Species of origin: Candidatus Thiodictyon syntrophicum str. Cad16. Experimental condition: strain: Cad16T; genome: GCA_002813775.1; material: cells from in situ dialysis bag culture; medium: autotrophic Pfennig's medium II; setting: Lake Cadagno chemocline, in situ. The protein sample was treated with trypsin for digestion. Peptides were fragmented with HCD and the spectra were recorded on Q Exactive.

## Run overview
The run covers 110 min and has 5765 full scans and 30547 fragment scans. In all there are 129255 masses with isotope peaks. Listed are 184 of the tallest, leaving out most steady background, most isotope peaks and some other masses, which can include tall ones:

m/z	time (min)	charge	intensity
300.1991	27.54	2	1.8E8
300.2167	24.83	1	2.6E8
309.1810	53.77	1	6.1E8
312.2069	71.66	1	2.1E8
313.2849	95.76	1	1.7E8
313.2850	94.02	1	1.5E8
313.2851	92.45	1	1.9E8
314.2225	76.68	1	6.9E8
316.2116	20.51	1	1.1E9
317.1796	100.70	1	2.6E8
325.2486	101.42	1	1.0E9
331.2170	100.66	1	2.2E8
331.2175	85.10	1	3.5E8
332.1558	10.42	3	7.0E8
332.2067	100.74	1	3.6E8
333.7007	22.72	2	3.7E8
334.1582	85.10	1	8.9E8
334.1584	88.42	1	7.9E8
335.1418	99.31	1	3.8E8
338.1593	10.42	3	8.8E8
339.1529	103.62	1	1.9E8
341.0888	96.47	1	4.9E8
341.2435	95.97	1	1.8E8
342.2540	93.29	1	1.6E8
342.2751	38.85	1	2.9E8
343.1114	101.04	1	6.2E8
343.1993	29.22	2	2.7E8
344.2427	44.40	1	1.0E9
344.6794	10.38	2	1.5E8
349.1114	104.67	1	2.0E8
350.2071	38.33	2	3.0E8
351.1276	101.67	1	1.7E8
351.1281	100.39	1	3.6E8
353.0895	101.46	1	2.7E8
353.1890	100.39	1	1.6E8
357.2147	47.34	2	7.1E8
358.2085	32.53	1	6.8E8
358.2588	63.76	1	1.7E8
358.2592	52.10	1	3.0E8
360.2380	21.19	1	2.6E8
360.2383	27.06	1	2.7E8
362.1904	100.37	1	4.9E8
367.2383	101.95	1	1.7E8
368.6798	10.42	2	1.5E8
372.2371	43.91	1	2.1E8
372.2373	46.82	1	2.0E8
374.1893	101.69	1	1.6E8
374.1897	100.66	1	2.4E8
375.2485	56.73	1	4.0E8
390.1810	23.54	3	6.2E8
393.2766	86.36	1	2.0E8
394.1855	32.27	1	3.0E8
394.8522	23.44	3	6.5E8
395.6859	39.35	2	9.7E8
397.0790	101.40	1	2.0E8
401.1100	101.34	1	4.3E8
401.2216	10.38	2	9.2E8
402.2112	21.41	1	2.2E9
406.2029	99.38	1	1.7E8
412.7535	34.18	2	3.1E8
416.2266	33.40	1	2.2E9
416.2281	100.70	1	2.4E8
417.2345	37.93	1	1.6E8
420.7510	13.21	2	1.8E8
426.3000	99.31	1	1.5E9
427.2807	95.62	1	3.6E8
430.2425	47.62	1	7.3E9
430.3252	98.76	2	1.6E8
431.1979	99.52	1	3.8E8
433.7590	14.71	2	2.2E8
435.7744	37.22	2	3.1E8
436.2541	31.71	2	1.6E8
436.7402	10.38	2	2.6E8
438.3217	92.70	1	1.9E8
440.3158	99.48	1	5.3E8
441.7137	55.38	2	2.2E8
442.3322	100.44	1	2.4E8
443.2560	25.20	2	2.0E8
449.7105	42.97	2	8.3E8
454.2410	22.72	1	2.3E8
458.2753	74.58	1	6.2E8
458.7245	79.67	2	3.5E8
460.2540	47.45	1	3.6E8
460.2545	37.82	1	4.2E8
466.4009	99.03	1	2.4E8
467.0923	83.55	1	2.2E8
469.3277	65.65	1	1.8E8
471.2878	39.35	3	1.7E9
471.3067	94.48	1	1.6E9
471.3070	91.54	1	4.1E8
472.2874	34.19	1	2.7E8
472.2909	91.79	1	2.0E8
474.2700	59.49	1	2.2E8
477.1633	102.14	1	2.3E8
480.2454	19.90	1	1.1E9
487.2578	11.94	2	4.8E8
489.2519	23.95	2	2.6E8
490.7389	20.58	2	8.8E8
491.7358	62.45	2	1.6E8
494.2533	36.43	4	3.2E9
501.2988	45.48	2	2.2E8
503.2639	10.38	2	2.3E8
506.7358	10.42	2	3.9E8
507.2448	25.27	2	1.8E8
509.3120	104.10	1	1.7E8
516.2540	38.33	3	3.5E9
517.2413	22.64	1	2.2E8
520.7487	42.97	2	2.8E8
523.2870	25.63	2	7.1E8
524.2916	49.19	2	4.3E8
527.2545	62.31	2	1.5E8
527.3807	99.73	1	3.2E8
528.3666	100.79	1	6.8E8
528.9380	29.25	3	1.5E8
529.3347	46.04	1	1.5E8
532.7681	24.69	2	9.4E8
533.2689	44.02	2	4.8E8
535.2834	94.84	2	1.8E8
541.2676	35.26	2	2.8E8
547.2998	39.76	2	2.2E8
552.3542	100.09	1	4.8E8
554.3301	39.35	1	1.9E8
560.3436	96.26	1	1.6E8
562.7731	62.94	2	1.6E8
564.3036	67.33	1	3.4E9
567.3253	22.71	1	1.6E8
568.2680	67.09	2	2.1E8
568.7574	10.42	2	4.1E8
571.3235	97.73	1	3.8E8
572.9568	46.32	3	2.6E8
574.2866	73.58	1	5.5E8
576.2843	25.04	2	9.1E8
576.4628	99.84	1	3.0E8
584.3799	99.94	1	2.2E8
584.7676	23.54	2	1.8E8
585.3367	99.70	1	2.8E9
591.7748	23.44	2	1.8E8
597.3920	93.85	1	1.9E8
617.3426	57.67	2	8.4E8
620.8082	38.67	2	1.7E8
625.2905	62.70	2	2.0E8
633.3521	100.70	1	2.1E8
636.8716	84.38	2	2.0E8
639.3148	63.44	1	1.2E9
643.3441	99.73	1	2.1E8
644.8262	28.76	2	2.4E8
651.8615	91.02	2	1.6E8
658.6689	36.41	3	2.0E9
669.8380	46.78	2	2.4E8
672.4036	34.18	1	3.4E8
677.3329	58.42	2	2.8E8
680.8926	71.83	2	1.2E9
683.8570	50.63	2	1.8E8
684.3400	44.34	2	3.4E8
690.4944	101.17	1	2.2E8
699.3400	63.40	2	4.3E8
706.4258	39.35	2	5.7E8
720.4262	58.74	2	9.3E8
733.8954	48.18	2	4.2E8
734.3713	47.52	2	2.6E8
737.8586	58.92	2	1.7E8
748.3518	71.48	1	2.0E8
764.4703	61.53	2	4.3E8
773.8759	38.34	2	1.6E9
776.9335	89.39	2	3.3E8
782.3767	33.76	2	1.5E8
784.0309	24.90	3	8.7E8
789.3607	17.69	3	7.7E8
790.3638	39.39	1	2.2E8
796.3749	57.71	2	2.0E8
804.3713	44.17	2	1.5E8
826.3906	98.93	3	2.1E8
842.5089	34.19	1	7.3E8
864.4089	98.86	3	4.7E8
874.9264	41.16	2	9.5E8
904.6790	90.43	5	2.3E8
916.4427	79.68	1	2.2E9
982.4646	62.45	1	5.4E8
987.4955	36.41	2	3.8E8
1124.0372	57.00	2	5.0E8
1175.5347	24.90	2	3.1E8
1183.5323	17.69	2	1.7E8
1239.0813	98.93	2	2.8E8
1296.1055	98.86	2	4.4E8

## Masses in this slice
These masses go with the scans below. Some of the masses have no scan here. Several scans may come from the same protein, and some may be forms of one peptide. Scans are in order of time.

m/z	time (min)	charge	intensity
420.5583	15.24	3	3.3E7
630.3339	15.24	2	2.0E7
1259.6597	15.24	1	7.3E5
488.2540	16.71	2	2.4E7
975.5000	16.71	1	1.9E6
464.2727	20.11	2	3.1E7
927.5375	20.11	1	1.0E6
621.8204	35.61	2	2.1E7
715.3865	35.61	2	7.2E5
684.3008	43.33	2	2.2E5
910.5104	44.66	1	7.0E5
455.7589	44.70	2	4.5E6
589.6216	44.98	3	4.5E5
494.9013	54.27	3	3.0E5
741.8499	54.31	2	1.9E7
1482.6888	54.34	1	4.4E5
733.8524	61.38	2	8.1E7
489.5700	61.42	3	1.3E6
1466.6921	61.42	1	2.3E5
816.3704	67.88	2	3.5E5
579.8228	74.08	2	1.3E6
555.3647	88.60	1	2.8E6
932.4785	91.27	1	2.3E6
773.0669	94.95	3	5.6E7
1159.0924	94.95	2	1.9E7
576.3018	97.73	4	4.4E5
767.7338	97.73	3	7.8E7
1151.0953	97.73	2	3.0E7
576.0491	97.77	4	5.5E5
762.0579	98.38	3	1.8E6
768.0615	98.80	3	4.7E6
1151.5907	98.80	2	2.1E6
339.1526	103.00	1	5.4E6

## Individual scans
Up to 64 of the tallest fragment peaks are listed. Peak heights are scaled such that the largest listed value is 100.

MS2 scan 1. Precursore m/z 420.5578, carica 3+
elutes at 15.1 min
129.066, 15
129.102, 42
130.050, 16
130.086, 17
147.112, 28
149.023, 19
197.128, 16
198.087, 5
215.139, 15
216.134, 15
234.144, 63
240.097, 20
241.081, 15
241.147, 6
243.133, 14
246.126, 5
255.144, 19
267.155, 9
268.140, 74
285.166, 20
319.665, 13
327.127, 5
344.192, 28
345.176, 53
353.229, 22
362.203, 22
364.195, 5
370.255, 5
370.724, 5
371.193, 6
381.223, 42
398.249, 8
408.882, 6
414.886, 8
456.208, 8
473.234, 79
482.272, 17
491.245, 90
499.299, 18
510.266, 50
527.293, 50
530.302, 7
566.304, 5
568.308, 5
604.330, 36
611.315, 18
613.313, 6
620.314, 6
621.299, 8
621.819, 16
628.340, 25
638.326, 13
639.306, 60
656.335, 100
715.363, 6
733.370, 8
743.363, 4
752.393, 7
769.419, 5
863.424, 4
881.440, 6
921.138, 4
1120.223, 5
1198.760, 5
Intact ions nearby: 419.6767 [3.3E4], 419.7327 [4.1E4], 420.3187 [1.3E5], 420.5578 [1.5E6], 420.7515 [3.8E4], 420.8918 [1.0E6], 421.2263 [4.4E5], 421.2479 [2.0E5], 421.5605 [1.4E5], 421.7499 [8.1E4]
What each peak is:
129.102 y1-H2O
130.086 y1-NH3
147.112 y1
215.139 internal LE-CO
216.134 y2-H2O
234.144 y2
243.133 internal LE
246.126 y4 2+
255.144 b4-H2O 2+
267.155 b2-H2O
268.140 b2-NH3
285.166 b2
319.665 b5-H2O 2+
344.192 y3-H2O
345.176 y3-NH3
362.203 y3
370.255 a3
371.193 internal IEQ
381.223 b3-NH3
398.249 b3
414.886 p-NH3 3+
473.234 y4-H2O
491.245 y4
499.299 a4
510.266 b4-NH3
527.293 b4
566.304 y9 2+
604.330 y5
628.340 a5
638.326 b5-H2O
639.306 b5-NH3
656.335 b5
715.363 y6-H2O
733.370 y6
752.393 b6-NH3
769.419 b6
881.440 b7-NH3
Potential peptides:
1. QRLEEIEQSK, high

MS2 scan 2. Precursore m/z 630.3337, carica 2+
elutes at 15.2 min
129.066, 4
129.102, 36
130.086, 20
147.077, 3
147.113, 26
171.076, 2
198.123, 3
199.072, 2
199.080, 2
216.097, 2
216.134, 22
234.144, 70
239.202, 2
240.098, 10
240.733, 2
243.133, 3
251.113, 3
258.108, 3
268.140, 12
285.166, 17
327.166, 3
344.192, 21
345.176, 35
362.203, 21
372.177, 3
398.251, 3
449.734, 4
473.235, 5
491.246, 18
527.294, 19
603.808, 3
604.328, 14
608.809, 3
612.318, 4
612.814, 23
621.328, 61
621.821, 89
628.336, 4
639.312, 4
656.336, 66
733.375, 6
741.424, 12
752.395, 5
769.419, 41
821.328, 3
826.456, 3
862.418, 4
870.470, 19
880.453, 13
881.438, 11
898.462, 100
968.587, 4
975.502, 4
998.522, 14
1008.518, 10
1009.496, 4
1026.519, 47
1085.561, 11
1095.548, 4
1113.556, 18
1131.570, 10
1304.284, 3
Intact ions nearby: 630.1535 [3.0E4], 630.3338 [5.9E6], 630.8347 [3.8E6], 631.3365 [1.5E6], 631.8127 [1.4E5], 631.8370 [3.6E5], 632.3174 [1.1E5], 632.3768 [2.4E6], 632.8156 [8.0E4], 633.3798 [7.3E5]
The same neutral mass as scan 1, in a different charge state and at about the same time. The peaks in common include that scan's b5, b6, y1, y2, y3, y4, y5 and y6.
What each peak is:
129.102 y1-H2O
130.086 y1-NH3
147.113 y1
216.097 internal QS
216.134 y2-H2O
234.144 y2
240.098 internal EQ-H2O
243.133 internal LE
258.108 internal EQ
268.140 b2-NH3
285.166 b2
344.192 y3-H2O
345.176 y3-NH3
362.203 y3
372.177 internal LEE
398.251 b3
449.734 b7 2+
473.235 y4-H2O
491.246 y4
527.294 b4
604.328 y5
621.328 p-H2O 2+
621.821 p-NH3 2+
639.312 b5-NH3
656.336 b5
733.375 y6
741.424 a6
752.395 b6-NH3
769.419 b6
862.418 y7
870.470 a7
880.453 b7-H2O
881.438 b7-NH3
898.462 b7
975.502 y8
998.522 a8
1008.518 b8-H2O
1009.496 b8-NH3
1026.519 b8
1085.561 a9
1095.548 b9-H2O
1113.556 b9
Potential peptides:
1. QRLEEIEQSK, high

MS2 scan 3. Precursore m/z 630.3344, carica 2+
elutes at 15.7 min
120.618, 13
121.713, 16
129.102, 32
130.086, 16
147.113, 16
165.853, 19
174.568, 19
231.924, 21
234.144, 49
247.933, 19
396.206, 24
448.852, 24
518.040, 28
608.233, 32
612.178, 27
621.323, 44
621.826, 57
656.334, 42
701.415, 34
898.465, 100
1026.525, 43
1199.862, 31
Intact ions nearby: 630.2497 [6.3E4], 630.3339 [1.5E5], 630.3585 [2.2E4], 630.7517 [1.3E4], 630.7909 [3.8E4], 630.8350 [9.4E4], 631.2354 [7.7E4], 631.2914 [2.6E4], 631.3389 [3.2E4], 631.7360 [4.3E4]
Same precursor as scan 2. The peaks in common include scan 2's b5, b7, b8, y1 and y2.
What each peak is:
129.102 y1-H2O
130.086 y1-NH3
147.113 y1
234.144 y2
621.323 p-H2O 2+
621.826 p-NH3 2+
656.334 b5
898.465 b7
1026.525 b8
Potential peptides:
1. QRLEEIEQSK, fairly high

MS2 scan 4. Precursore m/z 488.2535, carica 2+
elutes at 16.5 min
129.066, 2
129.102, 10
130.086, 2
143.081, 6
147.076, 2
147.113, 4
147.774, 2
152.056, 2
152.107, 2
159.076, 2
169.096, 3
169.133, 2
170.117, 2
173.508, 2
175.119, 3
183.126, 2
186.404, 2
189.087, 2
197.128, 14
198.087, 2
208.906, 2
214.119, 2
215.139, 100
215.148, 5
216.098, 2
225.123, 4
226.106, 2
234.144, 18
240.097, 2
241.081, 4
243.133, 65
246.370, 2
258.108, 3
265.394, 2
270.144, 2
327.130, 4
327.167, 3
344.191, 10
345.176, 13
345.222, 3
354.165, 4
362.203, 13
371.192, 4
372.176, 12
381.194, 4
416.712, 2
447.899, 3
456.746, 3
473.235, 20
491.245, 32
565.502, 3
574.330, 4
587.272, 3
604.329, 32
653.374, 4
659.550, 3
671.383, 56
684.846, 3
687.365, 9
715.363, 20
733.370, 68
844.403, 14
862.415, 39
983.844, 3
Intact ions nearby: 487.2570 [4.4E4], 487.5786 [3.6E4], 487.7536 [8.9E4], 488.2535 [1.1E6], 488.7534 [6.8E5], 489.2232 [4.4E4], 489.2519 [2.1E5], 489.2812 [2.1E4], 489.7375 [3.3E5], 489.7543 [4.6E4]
Compared with scan 1, the neutral mass is about 284.16 Da lighter. The peaks in common include that scan's y1, y2, y3, y4, y5 and y6. Shifted by that mass: that scan's b4 to 243.133 (b2 here), b5 to 372.176 (b3 here).
What each peak is:
129.102 y1-H2O
130.086 y1-NH3
147.113 y1
198.087 internal QS-H2O
215.139 a2
216.098 internal QS
225.123 b2-H2O
234.144 y2
240.097 internal EQ-H2O
243.133 b2
258.108 internal EQ
344.191 y3-H2O
345.176 y3-NH3
354.165 b3-H2O
362.203 y3
371.192 internal IEQ
372.176 b3
473.235 y4-H2O
491.245 y4
604.329 y5
715.363 y6-H2O
733.370 y6
844.403 y7-H2O
862.415 y7
Potential peptides:
1. LEEIEQSK, high

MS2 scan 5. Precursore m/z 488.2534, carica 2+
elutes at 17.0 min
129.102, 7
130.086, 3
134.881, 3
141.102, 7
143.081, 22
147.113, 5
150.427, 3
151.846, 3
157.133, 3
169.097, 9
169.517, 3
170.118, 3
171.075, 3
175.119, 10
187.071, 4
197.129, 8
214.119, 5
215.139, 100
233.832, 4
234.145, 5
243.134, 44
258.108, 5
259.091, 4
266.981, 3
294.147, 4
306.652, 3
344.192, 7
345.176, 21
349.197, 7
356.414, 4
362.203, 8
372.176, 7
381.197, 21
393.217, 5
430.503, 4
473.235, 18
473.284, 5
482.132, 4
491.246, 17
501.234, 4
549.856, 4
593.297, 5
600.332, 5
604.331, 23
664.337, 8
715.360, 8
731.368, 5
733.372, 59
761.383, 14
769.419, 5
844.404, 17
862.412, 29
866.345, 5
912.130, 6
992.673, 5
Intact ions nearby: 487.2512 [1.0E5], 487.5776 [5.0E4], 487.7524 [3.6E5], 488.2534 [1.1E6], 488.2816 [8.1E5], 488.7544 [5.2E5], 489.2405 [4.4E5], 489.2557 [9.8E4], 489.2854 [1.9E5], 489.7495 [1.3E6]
Same precursor as scan 4. Shared peaks include that scan's b3, y1, y2, y3, y4, y5, y6 and y7.
What each peak is:
129.102 y1-H2O
130.086 y1-NH3
147.113 y1
215.139 a2
234.145 y2
243.134 b2
258.108 internal EQ
259.091 internal EE
344.192 y3-H2O
345.176 y3-NH3
362.203 y3
372.176 b3
473.235 y4-H2O
491.246 y4
604.331 y5
715.360 y6-H2O
733.372 y6
844.404 y7-H2O
862.412 y7
Potential peptides:
1. LEEIEQSK, high

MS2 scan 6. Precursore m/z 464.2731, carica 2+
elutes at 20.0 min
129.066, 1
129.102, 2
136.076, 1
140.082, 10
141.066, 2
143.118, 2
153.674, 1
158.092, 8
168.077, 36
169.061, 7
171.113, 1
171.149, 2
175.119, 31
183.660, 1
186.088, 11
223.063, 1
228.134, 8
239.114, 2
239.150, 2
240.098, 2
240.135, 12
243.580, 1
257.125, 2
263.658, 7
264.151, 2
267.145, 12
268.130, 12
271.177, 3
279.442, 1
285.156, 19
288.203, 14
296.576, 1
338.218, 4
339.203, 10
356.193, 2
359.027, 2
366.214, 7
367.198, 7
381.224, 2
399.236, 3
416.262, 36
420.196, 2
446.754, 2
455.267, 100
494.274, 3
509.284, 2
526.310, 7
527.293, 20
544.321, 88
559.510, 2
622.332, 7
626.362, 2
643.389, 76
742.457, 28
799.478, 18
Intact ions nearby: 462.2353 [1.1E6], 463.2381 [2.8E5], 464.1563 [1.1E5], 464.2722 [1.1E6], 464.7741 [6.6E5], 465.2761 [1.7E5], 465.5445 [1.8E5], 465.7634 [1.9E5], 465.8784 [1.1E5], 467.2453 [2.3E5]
What each peak is:
158.092 a2
168.077 b2-H2O
169.061 b2-NH3
175.119 y1
186.088 b2
228.134 internal VQ
257.125 internal QQ
264.151 y4-NH3 2+
267.145 b3-H2O
268.130 b3-NH3
271.177 y2-NH3
285.156 b3
288.203 y2
356.193 internal VQQ
366.214 b4-H2O
367.198 b4-NH3
399.236 y3-NH3
416.262 y3
455.267 p-H2O 2+
494.274 b5-H2O
526.310 y4-H2O
527.293 y4-NH3
544.321 y4
622.332 b6-H2O
626.362 y5-NH3
643.389 y5
742.457 y6
799.478 y7
Potential peptides:
1. QGVVQQIR, high

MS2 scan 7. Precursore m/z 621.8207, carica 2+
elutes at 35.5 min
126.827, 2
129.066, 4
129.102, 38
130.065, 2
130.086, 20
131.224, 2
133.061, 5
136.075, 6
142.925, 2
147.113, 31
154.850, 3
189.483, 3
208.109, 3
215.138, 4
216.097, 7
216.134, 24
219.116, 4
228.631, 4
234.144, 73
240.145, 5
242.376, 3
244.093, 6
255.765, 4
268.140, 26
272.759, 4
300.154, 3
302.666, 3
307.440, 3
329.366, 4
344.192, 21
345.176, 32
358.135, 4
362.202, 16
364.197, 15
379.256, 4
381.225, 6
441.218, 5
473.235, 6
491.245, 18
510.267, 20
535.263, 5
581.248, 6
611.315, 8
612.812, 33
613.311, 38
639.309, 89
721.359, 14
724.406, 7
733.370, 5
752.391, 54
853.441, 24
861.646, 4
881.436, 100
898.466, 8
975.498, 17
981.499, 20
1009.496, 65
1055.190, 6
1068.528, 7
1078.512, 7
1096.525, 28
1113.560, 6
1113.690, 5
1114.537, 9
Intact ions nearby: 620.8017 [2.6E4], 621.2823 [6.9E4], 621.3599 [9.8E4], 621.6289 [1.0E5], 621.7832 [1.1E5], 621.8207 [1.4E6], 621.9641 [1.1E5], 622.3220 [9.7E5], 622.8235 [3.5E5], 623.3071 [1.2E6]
Against scan 1, the neutral mass is about 17.02 Da lighter. Shared peaks include scan 1's y1, y2, y3, y4 and y6. Shifted by that mass: that scan's b2 to 268.140, b3 to 381.225, b4 to 510.267, b5 to 639.309, b6 to 752.391.
What each peak is:
129.102 y1-H2O
130.086 y1-NH3
147.113 y1
216.097 internal QS
216.134 y2-H2O
234.144 y2
240.145 a2
268.140 b2
302.666 y5 2+
344.192 y3-H2O
345.176 y3-NH3
362.202 y3
364.197 b3-NH3
381.225 b3
441.218 b7 2+
473.235 y4-H2O
491.245 y4
510.267 b4
611.315 a5
612.812 p-H2O 2+
613.311 p-NH3 2+
639.309 b5
733.370 y6
752.391 b6
853.441 a7
881.436 b7
975.498 y8
981.499 a8
1009.496 b8
1068.528 a9
1078.512 b9-H2O
1096.525 b9
Potential peptides:
1. (-17.03)-QRLEEIEQSK, high

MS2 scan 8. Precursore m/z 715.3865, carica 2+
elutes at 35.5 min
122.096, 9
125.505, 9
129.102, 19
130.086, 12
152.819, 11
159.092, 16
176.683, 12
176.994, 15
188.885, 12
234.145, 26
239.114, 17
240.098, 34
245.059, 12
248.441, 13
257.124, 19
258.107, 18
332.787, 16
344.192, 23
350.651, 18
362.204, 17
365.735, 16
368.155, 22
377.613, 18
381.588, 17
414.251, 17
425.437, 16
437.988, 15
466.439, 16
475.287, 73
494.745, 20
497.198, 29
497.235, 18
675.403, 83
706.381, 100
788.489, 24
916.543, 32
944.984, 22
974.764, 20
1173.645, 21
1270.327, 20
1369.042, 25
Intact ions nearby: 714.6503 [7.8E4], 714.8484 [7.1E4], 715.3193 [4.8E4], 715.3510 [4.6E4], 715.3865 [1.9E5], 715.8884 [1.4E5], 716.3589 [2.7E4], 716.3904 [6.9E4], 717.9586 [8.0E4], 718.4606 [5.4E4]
What each peak is:
129.102 y1-H2O
130.086 y1-NH3
234.145 y2
239.114 b2-H2O
240.098 b2-NH3
257.124 b2
258.107 internal QE
344.192 y3-H2O
362.204 y3
368.155 b3-NH3
475.287 y4
497.198 b4-NH3
675.403 y6
706.381 p-H2O 2+
788.489 y7
916.543 y8
1173.645 y10
Potential peptides:
1. QQQEQITVLQSK, high

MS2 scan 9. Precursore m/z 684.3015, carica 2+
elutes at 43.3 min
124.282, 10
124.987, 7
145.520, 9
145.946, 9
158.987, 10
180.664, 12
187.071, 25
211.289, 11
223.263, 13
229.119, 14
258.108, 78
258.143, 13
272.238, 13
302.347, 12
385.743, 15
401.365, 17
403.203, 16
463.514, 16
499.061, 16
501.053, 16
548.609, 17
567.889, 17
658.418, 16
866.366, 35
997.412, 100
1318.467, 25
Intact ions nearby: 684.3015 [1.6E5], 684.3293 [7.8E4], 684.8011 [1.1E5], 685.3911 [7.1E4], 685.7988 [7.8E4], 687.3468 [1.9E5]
What each peak is:
187.071 b2
258.108 b3
403.203 internal ALMS
866.366 y7
997.412 y8
Potential peptides:
1. DAALMSESEMQR, fairly high

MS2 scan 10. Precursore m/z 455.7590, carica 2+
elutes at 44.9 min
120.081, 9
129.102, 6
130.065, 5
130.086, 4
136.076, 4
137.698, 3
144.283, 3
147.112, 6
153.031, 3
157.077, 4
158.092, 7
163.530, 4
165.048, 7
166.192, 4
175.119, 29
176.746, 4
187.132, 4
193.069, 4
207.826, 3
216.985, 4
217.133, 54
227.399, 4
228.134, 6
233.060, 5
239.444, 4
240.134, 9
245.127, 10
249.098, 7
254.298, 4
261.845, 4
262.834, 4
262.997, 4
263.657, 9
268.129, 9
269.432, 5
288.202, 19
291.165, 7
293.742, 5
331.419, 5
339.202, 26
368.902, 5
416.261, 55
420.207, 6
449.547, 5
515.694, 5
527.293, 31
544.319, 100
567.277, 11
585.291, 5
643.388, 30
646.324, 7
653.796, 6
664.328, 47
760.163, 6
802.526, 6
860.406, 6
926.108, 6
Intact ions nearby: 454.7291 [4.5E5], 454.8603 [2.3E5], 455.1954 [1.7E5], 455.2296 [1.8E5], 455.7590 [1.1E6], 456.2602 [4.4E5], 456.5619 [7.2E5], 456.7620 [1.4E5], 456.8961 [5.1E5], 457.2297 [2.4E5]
Against scan 6, the neutral mass is about 17.03 Da lighter. Shared peaks include scan 6's y1, y2, y3, y4 and y5. Moved by the same mass: that scan's b3 to 268.129.
What each peak is:
158.092 y1-NH3
175.119 y1
228.134 internal VQ
240.134 a3
268.129 b3
288.202 y2
416.261 y3
527.293 y4-NH3
544.319 y4
643.388 y5
Potential peptides:
1. (-17.03)-QGVVQQIR, high

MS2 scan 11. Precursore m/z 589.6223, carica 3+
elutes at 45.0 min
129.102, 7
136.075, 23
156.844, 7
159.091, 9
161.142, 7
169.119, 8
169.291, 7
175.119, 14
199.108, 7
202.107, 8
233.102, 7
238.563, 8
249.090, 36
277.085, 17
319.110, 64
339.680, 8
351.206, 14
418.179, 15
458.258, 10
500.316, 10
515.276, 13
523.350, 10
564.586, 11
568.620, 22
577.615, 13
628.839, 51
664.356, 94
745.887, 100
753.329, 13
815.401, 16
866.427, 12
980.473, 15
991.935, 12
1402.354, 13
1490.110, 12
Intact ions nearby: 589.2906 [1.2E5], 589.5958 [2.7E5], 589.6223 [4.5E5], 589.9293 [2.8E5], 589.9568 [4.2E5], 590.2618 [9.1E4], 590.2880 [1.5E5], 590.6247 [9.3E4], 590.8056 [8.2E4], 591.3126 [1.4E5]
What each peak is:
136.075 imm Y
175.119 y1
249.090 a2
277.085 b2
351.206 y5 2+
458.258 y7 2+
515.276 y8 2+
628.839 y10 2+
664.356 y11 2+
745.887 y12 2+
Potential peptides:
1. M(+15.99)EYANLNVDEIRQR, high

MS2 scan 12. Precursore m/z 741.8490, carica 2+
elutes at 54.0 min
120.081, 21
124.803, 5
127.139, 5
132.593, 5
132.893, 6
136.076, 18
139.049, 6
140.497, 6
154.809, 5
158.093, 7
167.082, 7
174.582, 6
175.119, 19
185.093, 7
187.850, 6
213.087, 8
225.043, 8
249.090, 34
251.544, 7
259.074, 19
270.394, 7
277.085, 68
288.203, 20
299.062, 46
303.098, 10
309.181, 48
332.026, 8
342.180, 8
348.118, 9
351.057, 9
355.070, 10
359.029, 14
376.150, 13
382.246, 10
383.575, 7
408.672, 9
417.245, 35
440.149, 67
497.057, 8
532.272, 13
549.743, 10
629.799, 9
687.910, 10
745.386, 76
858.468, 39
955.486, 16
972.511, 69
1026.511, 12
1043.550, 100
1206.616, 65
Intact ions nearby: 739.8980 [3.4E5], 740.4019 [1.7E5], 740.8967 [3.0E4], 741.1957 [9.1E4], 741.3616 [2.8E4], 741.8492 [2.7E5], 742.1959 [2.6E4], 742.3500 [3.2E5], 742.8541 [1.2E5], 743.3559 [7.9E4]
What each peak is:
136.076 imm Y
158.093 y1-NH3
175.119 y1
213.087 b2-CH4SO
249.090 a2
259.074 b2-H2O
277.085 b2
288.203 y2
342.180 internal NLN
376.150 b3-CH4SO
417.245 y3
440.149 b3
532.272 y4
745.386 y6
858.468 y7
955.486 y8-NH3
972.511 y8
1043.550 y9
1206.616 y10
Potential peptides:
1. M(+15.99)EYANLNVDEIR, high

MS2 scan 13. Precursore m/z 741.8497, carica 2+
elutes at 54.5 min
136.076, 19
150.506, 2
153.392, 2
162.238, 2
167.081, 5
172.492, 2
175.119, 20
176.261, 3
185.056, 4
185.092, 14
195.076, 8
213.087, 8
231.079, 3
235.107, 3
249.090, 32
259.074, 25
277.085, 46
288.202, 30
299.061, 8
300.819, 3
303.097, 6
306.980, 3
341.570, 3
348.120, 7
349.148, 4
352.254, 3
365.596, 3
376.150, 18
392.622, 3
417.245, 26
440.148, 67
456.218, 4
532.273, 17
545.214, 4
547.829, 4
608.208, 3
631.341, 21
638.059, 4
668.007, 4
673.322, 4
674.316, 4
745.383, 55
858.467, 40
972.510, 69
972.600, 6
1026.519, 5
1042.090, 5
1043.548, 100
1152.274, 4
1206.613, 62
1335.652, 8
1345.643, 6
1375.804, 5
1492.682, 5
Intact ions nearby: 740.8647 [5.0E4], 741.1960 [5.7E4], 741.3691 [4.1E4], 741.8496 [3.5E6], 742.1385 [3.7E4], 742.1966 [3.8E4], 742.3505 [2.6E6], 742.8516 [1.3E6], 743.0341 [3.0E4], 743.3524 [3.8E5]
Same precursor as scan 12. Recurring here: scan 12's y2, y3, y4, y6, y7, y8, y9 and y10.
What each peak is:
136.076 imm Y
175.119 y1
213.087 b2-CH4SO
235.107 internal YA
249.090 a2
259.074 b2-H2O
277.085 b2
288.202 y2
349.148 internal YAN
376.150 b3-CH4SO
417.245 y3
440.148 b3
532.273 y4
631.341 y5
674.316 b6-CH4SO
745.383 y6
858.467 y7
972.510 y8
1026.519 y9-NH3
1043.548 y9
1206.613 y10
1335.652 y11
Potential peptides:
1. M(+15.99)EYANLNVDEIR, high

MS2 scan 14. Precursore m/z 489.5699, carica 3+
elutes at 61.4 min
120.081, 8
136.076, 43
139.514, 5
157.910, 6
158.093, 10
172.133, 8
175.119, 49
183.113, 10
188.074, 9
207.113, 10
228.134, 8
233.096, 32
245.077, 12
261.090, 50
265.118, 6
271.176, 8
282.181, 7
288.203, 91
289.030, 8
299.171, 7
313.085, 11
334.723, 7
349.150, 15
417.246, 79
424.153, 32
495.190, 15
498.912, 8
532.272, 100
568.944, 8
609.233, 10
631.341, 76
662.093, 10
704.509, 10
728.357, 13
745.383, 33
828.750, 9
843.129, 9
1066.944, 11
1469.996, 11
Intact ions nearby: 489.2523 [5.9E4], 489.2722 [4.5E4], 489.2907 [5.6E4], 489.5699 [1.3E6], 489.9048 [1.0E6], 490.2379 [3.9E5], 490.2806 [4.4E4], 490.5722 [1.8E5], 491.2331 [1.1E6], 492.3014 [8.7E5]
Compared with scan 12, the neutral mass is about 16.00 Da lighter. Recurring here: that scan's y1, y2, y3, y4 and y6. Moved by the same mass: scan 12's b2 to 261.090, b3 to 424.153.
What each peak is:
136.076 imm Y
158.093 y1-NH3
175.119 y1
228.134 internal NL
233.096 a2
245.077 internal DE
261.090 b2
271.176 y2-NH3
288.203 y2
299.171 internal ANL
349.150 internal YAN
417.246 y3
424.153 b3
495.190 b4
532.272 y4
609.233 b5
631.341 y5
728.357 y6-NH3
745.383 y6
Potential peptides:
1. MEYANLNVDEIR, high

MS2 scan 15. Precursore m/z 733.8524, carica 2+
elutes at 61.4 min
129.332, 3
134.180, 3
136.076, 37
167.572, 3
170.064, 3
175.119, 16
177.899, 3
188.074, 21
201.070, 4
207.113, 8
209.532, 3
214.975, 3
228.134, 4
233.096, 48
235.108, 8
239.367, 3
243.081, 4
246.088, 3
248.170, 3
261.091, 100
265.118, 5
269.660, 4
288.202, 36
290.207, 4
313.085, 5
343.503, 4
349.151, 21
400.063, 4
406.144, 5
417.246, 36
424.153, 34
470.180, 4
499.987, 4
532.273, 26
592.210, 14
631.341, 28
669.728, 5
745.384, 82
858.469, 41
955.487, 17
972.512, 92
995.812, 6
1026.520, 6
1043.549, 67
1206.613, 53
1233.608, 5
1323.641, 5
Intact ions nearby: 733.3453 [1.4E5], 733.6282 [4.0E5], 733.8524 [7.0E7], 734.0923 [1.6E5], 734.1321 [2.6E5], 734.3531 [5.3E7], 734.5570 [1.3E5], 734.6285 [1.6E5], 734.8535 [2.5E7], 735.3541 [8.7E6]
The same neutral mass as scan 14, in a different charge state and at about the same time. The peaks in common include that scan's b2, b3, y1, y2, y3, y4, y5 and y6.
What each peak is:
136.076 imm Y
175.119 y1
207.113 internal YA-CO
228.134 internal NL
233.096 a2
235.108 internal YA
243.081 b2-H2O
261.091 b2
288.202 y2
349.151 internal YAN
406.144 b3-H2O
417.246 y3
424.153 b3
532.273 y4
592.210 b5-NH3
631.341 y5
745.384 y6
858.469 y7
955.487 y8-NH3
972.512 y8
1026.520 y9-NH3
1043.549 y9
1206.613 y10
Potential peptides:
1. MEYANLNVDEIR, high

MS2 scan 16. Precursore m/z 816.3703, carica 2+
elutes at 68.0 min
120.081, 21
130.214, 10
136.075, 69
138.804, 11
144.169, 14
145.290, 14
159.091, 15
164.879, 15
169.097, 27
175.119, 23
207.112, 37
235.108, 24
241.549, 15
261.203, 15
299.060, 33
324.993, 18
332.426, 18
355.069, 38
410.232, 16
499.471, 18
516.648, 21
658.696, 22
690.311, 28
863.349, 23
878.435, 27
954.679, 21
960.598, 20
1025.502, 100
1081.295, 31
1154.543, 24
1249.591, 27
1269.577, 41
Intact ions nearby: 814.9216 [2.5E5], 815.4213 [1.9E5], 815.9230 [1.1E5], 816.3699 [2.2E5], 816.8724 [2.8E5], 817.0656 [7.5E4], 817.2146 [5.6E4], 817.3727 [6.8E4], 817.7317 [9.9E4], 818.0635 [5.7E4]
What each peak is:
120.081 imm F
136.075 imm Y
175.119 y1
207.112 a2
235.108 b2
690.311 y11-H2O 2+
878.435 y7
1025.502 y8
1154.543 y9
1269.577 y10
Potential peptides:
1. YAQDEFQEDFALR, high

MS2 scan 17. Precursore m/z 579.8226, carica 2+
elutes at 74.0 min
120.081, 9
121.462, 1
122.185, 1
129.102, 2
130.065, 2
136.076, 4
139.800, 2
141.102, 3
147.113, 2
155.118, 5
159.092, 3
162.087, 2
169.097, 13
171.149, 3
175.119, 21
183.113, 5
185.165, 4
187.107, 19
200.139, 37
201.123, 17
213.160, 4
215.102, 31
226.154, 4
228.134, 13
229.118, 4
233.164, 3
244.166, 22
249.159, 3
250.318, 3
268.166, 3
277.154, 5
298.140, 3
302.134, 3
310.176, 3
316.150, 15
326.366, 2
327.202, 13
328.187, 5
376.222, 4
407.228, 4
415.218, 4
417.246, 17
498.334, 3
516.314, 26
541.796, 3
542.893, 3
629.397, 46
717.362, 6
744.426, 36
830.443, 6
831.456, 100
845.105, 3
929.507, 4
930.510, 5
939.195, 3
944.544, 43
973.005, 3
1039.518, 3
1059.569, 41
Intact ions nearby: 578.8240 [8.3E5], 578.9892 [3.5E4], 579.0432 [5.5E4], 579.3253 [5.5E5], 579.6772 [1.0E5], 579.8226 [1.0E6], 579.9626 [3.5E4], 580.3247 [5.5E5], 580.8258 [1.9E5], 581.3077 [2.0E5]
What each peak is:
175.119 y1
183.113 internal IS-H2O
185.165 internal LV-CO
187.107 a2
201.123 internal IS
213.160 internal LV
215.102 b2
229.118 internal DI
298.140 internal DIS-H2O
310.176 b3-H2O
316.150 internal DIS
328.187 b3
407.228 y7-H2O 2+
415.218 b4
417.246 y3
516.314 y4
629.397 y5
744.426 y6
831.456 y7
944.544 y8
1059.569 y9
Potential peptides:
1. VDISDLVIER, high
Likely co-fragmented peptide: NLVIYFYPK/2 at m/z 578.82, with y1 147.113, b2 228.134, y2 244.166, b3 327.202, y5 717.362, y6 830.443, y7 929.507

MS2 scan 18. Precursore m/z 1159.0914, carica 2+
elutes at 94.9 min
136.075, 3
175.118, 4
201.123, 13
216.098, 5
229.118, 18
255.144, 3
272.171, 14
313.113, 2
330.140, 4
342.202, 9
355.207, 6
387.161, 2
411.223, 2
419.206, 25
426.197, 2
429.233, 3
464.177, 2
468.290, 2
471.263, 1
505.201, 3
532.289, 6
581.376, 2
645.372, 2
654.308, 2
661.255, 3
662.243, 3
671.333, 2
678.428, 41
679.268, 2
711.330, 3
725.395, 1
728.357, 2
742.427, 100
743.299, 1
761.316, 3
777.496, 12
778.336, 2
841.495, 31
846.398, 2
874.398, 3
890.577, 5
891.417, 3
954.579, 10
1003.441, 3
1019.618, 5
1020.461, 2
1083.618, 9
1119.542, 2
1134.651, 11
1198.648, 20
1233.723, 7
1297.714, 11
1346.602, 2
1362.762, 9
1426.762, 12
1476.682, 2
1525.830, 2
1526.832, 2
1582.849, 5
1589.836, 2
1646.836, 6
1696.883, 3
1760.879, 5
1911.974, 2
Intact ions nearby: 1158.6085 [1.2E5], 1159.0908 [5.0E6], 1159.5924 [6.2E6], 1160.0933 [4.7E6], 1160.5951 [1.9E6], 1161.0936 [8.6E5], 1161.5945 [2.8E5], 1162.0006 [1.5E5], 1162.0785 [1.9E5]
What each peak is:
136.075 imm Y
175.118 y1
201.123 a2
216.098 internal SQ
229.118 b2
255.144 y2-NH3
272.171 y2
330.140 internal SQN
342.202 b3
355.207 y3-CH4SO
387.161 internal SQNG
411.223 b4-H2O
419.206 y3
429.233 b4
464.177 internal NGYE
468.290 y4-CH4SO
471.263 internal PLIM(+15.99)
532.289 y4
581.376 y5-CH4SO
645.372 y5
654.308 b6-NH3
671.333 b6
678.428 y6-CH4SO
711.330 b7-NH3
725.395 y6-NH3
728.357 b7
742.427 y6
777.496 y7-CH4SO
841.495 y7
874.398 b8-NH3
890.577 y8-CH4SO
891.417 b8
954.579 y8
1003.441 b9-NH3
1019.618 y9-CH4SO
1020.461 b9
1083.618 y9
1134.651 y10-CH4SO
1198.648 y10
1233.723 y11-CH4SO
1297.714 y11
1362.762 y12-CH4SO
1426.762 y12
1476.682 b13
1525.830 y13-CH4SO
1526.832 y13-CH4SO M+1
1582.849 y14-CH4SO
1646.836 y14
1696.883 y15-CH4SO
1760.879 y15
1911.974 y17-CH4SO
Potential peptides:
1. DLISQNGYEVDEIVPLIM(+15.99)PR, high

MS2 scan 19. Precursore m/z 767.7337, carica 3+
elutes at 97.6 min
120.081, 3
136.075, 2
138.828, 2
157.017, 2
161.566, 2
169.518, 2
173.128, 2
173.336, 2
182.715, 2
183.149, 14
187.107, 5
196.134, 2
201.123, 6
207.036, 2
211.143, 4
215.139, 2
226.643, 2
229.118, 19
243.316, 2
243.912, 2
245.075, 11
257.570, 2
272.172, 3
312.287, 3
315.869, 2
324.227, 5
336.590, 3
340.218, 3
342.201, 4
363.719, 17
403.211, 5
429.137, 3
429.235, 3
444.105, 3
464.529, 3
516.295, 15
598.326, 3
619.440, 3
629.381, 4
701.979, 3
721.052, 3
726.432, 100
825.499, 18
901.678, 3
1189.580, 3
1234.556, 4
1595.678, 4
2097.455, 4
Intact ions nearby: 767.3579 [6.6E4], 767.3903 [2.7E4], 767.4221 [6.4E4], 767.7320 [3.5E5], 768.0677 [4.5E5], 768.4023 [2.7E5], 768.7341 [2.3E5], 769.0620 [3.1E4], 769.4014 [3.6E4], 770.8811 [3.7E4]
Compared with scan 18, this peptide measures about 15.99 Da lighter. The peaks in common include that scan's b2, b3, b4 and y2. Shifted by that mass: scan 18's y3 to 403.211, y4 to 516.295, y5 to 629.381, y6 to 726.432, y7 to 825.499.
What each peak is:
136.075 imm Y
183.149 internal PL-CO
201.123 a2
211.143 internal PL
229.118 b2
245.075 internal DE
272.172 y2
324.227 internal PLI
342.201 b3
363.719 y6 2+
403.211 y3
429.235 b4
516.295 y4
629.381 y5
726.432 y6
825.499 y7
1234.556 b11
Potential peptides:
1. DLISQNGYEVDEIVPLIMPR, high

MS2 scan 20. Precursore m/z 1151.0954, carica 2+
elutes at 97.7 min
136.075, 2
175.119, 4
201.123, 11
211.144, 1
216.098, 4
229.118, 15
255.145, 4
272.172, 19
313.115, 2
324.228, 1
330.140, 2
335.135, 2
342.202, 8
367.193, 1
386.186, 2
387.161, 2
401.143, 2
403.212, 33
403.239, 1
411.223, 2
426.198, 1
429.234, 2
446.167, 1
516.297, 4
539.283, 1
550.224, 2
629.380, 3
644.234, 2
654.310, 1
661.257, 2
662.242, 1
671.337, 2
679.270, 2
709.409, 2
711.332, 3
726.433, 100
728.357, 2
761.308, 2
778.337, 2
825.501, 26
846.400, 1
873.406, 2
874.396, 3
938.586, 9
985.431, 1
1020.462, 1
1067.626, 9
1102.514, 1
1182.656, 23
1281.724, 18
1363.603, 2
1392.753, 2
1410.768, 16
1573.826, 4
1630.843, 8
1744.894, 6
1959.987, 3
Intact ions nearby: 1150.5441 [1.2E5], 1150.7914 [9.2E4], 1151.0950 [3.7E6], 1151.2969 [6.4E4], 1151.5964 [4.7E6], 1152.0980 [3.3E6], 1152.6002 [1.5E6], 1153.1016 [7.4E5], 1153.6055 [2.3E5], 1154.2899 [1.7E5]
The same neutral mass as scan 19, in a different charge state and at about the same time. Shared peaks include scan 19's b3, b4, y2, y3, y4, y5, y6 and y7.
What each peak is:
136.075 imm Y
175.119 y1
201.123 a2
211.144 internal PL
216.098 internal SQ
229.118 b2
255.145 y2-NH3
272.172 y2
324.228 internal PLI
330.140 internal SQN
335.135 internal NGY
342.202 b3
386.186 y3-NH3
387.161 internal SQNG
403.212 y3
411.223 b4-H2O
429.234 b4
516.297 y4
539.283 b5-H2O
629.380 y5
654.310 b6-NH3
671.337 b6
709.409 y6-NH3
711.332 b7-NH3
726.433 y6
728.357 b7
825.501 y7
873.406 b8-H2O
874.396 b8-NH3
938.586 y8
1020.462 b9
1067.626 y9
1102.514 b10-NH3
1182.656 y10
1281.724 y11
1363.603 b12
1392.753 y12-H2O
1410.768 y12
1573.826 y13
1630.843 y14
1744.894 y15
1959.987 y17
Potential peptides:
1. DLISQNGYEVDEIVPLIMPR, high

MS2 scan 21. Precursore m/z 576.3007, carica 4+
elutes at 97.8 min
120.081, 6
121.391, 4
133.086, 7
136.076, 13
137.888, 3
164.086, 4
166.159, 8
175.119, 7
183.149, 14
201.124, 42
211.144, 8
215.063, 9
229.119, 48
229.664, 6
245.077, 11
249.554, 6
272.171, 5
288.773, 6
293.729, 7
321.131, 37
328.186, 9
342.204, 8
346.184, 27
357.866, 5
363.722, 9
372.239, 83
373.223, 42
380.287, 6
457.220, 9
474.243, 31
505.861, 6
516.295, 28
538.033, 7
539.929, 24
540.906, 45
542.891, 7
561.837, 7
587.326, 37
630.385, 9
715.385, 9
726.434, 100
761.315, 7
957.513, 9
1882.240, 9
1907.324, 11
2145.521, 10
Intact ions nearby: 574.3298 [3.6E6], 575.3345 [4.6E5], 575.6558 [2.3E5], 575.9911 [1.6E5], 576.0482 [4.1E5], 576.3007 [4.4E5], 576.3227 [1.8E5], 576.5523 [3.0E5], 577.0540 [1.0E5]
What each peak is:
136.076 imm Y
175.119 y1
201.124 a2
229.119 b2
272.171 y2
342.204 b3
363.722 y6 2+
516.295 y4
726.434 y6
Potential peptides:
1. DLISQNGYEVDEIVPLIMPR as its M+1 isotope, medium
2. DLISQN(+0.98)GYEVDEIVPLIMPR, very low
Deamidation and a 13C precursor both add about 1 Da.

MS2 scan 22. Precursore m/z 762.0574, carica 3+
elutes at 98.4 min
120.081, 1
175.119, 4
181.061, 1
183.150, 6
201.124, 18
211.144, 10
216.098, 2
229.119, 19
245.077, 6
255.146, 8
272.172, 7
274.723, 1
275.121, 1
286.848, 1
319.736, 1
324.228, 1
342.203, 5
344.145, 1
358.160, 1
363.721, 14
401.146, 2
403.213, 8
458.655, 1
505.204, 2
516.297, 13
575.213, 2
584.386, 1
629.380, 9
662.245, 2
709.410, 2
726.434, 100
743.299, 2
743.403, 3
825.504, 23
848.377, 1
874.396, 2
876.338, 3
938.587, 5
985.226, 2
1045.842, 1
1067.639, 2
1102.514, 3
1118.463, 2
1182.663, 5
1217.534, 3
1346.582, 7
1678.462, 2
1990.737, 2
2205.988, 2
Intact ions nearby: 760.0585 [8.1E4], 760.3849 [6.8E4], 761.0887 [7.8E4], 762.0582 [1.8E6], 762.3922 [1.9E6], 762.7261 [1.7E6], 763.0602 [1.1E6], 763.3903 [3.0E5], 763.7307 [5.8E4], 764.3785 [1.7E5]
What each peak is:
175.119 y1
183.150 internal PL-CO
201.124 a2
211.144 internal PL
216.098 internal SQ
229.119 b2
245.077 internal DE
255.146 y2-NH3
272.172 y2
324.228 internal PLI
342.203 b3
344.145 internal EVD
358.160 internal DEI
363.721 y6 2+
403.213 y3
516.297 y4
629.380 y5
709.410 y6-NH3
726.434 y6
825.504 y7
874.396 b8
938.587 y8
1067.639 y9
1102.514 b10
1182.663 y10
1217.534 b11
1346.582 b12
Potential peptides:
1. DLISQN(-17.03)GYEVDEIVPLIMPR, low
2. DLISQ(-17.03)NGYEVDEIVPLIMPR, very low
Too few site-determining ions to place the modification firmly.

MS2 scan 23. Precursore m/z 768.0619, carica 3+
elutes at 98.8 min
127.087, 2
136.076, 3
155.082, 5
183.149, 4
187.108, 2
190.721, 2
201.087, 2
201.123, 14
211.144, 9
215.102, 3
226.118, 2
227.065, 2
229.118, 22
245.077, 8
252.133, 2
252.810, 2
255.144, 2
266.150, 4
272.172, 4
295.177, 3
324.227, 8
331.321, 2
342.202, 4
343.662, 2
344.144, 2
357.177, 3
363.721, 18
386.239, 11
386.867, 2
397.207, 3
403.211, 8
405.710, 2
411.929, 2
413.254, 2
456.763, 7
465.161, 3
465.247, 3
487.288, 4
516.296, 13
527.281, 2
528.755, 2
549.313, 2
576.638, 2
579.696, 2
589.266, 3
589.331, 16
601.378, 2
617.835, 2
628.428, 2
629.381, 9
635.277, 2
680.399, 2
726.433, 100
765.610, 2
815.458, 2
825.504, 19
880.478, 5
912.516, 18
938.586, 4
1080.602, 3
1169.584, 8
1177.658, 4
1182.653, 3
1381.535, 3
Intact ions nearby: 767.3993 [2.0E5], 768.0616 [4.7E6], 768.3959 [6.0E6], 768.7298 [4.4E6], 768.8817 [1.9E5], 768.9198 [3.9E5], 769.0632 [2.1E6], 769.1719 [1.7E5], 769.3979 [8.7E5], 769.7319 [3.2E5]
Compared with scan 19, the neutral mass is about 0.98 Da heavier. Recurring here: scan 19's b3, y2, y3, y4, y5, y6, y6 2+ and y7.
What each peak is:
136.076 imm Y
183.149 internal PL-CO
187.108 internal VD-CO
201.123 a2
211.144 internal PL
215.102 internal VD
227.065 internal DE-H2O
229.118 b2
245.077 internal DE
255.144 y2-NH3
272.172 y2
324.227 internal PLI
342.202 b3
344.144 internal EVD
363.721 y6 2+
403.211 y3
413.254 y7 2+
465.161 internal N(+0.98)GYE
516.296 y4
629.381 y5
726.433 y6
825.504 y7
938.586 y8
1182.653 y10
Potential peptides:
1. DLISQN(+0.98)GYEVDEIVPLIMPR, fairly high

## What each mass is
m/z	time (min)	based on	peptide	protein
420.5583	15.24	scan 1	QRLEEIEQSK	H-NS histone family protein (A0A2K8U5J4)
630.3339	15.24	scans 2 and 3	QRLEEIEQSK	H-NS histone family protein (A0A2K8U5J4)
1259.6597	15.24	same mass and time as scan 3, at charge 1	QRLEEIEQSK	H-NS histone family protein (A0A2K8U5J4)
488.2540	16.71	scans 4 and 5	LEEIEQSK	H-NS histone family protein (A0A2K8U5J4)
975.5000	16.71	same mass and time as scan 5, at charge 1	LEEIEQSK	H-NS histone family protein (A0A2K8U5J4)
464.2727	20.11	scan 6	QGVVQQIR	H-NS histone family protein (A0A2K8U5J4)
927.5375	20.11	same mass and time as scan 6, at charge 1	QGVVQQIR	H-NS histone family protein (A0A2K8U5J4)
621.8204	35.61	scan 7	(-17.03)-QRLEEIEQSK	H-NS histone family protein (A0A2K8U5J4)
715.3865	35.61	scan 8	QQQEQITVLQSK	Molecular chaperone Skp (A0A2K8UH75)
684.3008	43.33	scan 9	DAALMSESEMQR	Molecular chaperone Skp (A0A2K8UH75)
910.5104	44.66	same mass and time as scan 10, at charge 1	(-17.03)-QGVVQQIR	H-NS histone family protein (A0A2K8U5J4)
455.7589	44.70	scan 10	(-17.03)-QGVVQQIR	H-NS histone family protein (A0A2K8U5J4)
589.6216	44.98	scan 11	M(+15.99)EYANLNVDEIRQR	H-NS histone family protein (A0A2K8U5J4)
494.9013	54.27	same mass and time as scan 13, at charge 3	M(+15.99)EYANLNVDEIR	H-NS histone family protein (A0A2K8U5J4)
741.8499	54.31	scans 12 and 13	M(+15.99)EYANLNVDEIR	H-NS histone family protein (A0A2K8U5J4)
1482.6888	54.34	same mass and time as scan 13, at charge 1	M(+15.99)EYANLNVDEIR	H-NS histone family protein (A0A2K8U5J4)
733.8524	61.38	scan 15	MEYANLNVDEIR	H-NS histone family protein (A0A2K8U5J4)
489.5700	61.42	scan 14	MEYANLNVDEIR	H-NS histone family protein (A0A2K8U5J4)
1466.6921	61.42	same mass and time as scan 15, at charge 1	MEYANLNVDEIR	H-NS histone family protein (A0A2K8U5J4)
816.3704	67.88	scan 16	YAQDEFQEDFALR	Molecular chaperone Skp (A0A2K8UH75)
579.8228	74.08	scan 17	VDISDLVIER	Molecular chaperone Skp (A0A2K8UH75)
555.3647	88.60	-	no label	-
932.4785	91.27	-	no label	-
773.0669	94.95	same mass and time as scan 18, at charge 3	DLISQNGYEVDEIVPLIM(+15.99)PR	H-NS histone family protein (A0A2K8U5J4)
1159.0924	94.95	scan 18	DLISQNGYEVDEIVPLIM(+15.99)PR	H-NS histone family protein (A0A2K8U5J4)
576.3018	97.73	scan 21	DLISQNGYEVDEIVPLIMPR as its M+1 isotope (uncertain)	H-NS histone family protein (A0A2K8U5J4)
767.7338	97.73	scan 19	DLISQNGYEVDEIVPLIMPR	H-NS histone family protein (A0A2K8U5J4)
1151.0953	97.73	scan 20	DLISQNGYEVDEIVPLIMPR	H-NS histone family protein (A0A2K8U5J4)
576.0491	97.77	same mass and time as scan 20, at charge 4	DLISQNGYEVDEIVPLIMPR	H-NS histone family protein (A0A2K8U5J4)
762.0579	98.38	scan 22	DLISQN(-17.03)GYEVDEIVPLIMPR (only a guess)	H-NS histone family protein (A0A2K8U5J4), if the peptide is right
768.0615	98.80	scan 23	DLISQN(+0.98)GYEVDEIVPLIMPR	H-NS histone family protein (A0A2K8U5J4)
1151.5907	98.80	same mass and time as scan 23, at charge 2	DLISQN(+0.98)GYEVDEIVPLIMPR	H-NS histone family protein (A0A2K8U5J4)
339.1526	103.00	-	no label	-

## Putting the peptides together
- Scans 1, 2, 3, 4, 5, 6, 7, 10, 11, 12, 13, 14, 15, 18, 19, 20, 21 and 23: 6 peptides of H-NS histone family protein (THSYN_07595, A0A2K8U5J4, Candidatus Thiodictyon). These scans cover residues 1-22 and 38-65 of its 135 residues. Scan 22 may belong here too.
- Scans 8, 9, 16 and 17: 4 peptides of Molecular chaperone Skp (THSYN_21845, A0A2K8UH75, Candidatus Thiodictyon). These scans cover residues 81-92, 96-107, 121-133 and 173-182 of its 190 residues.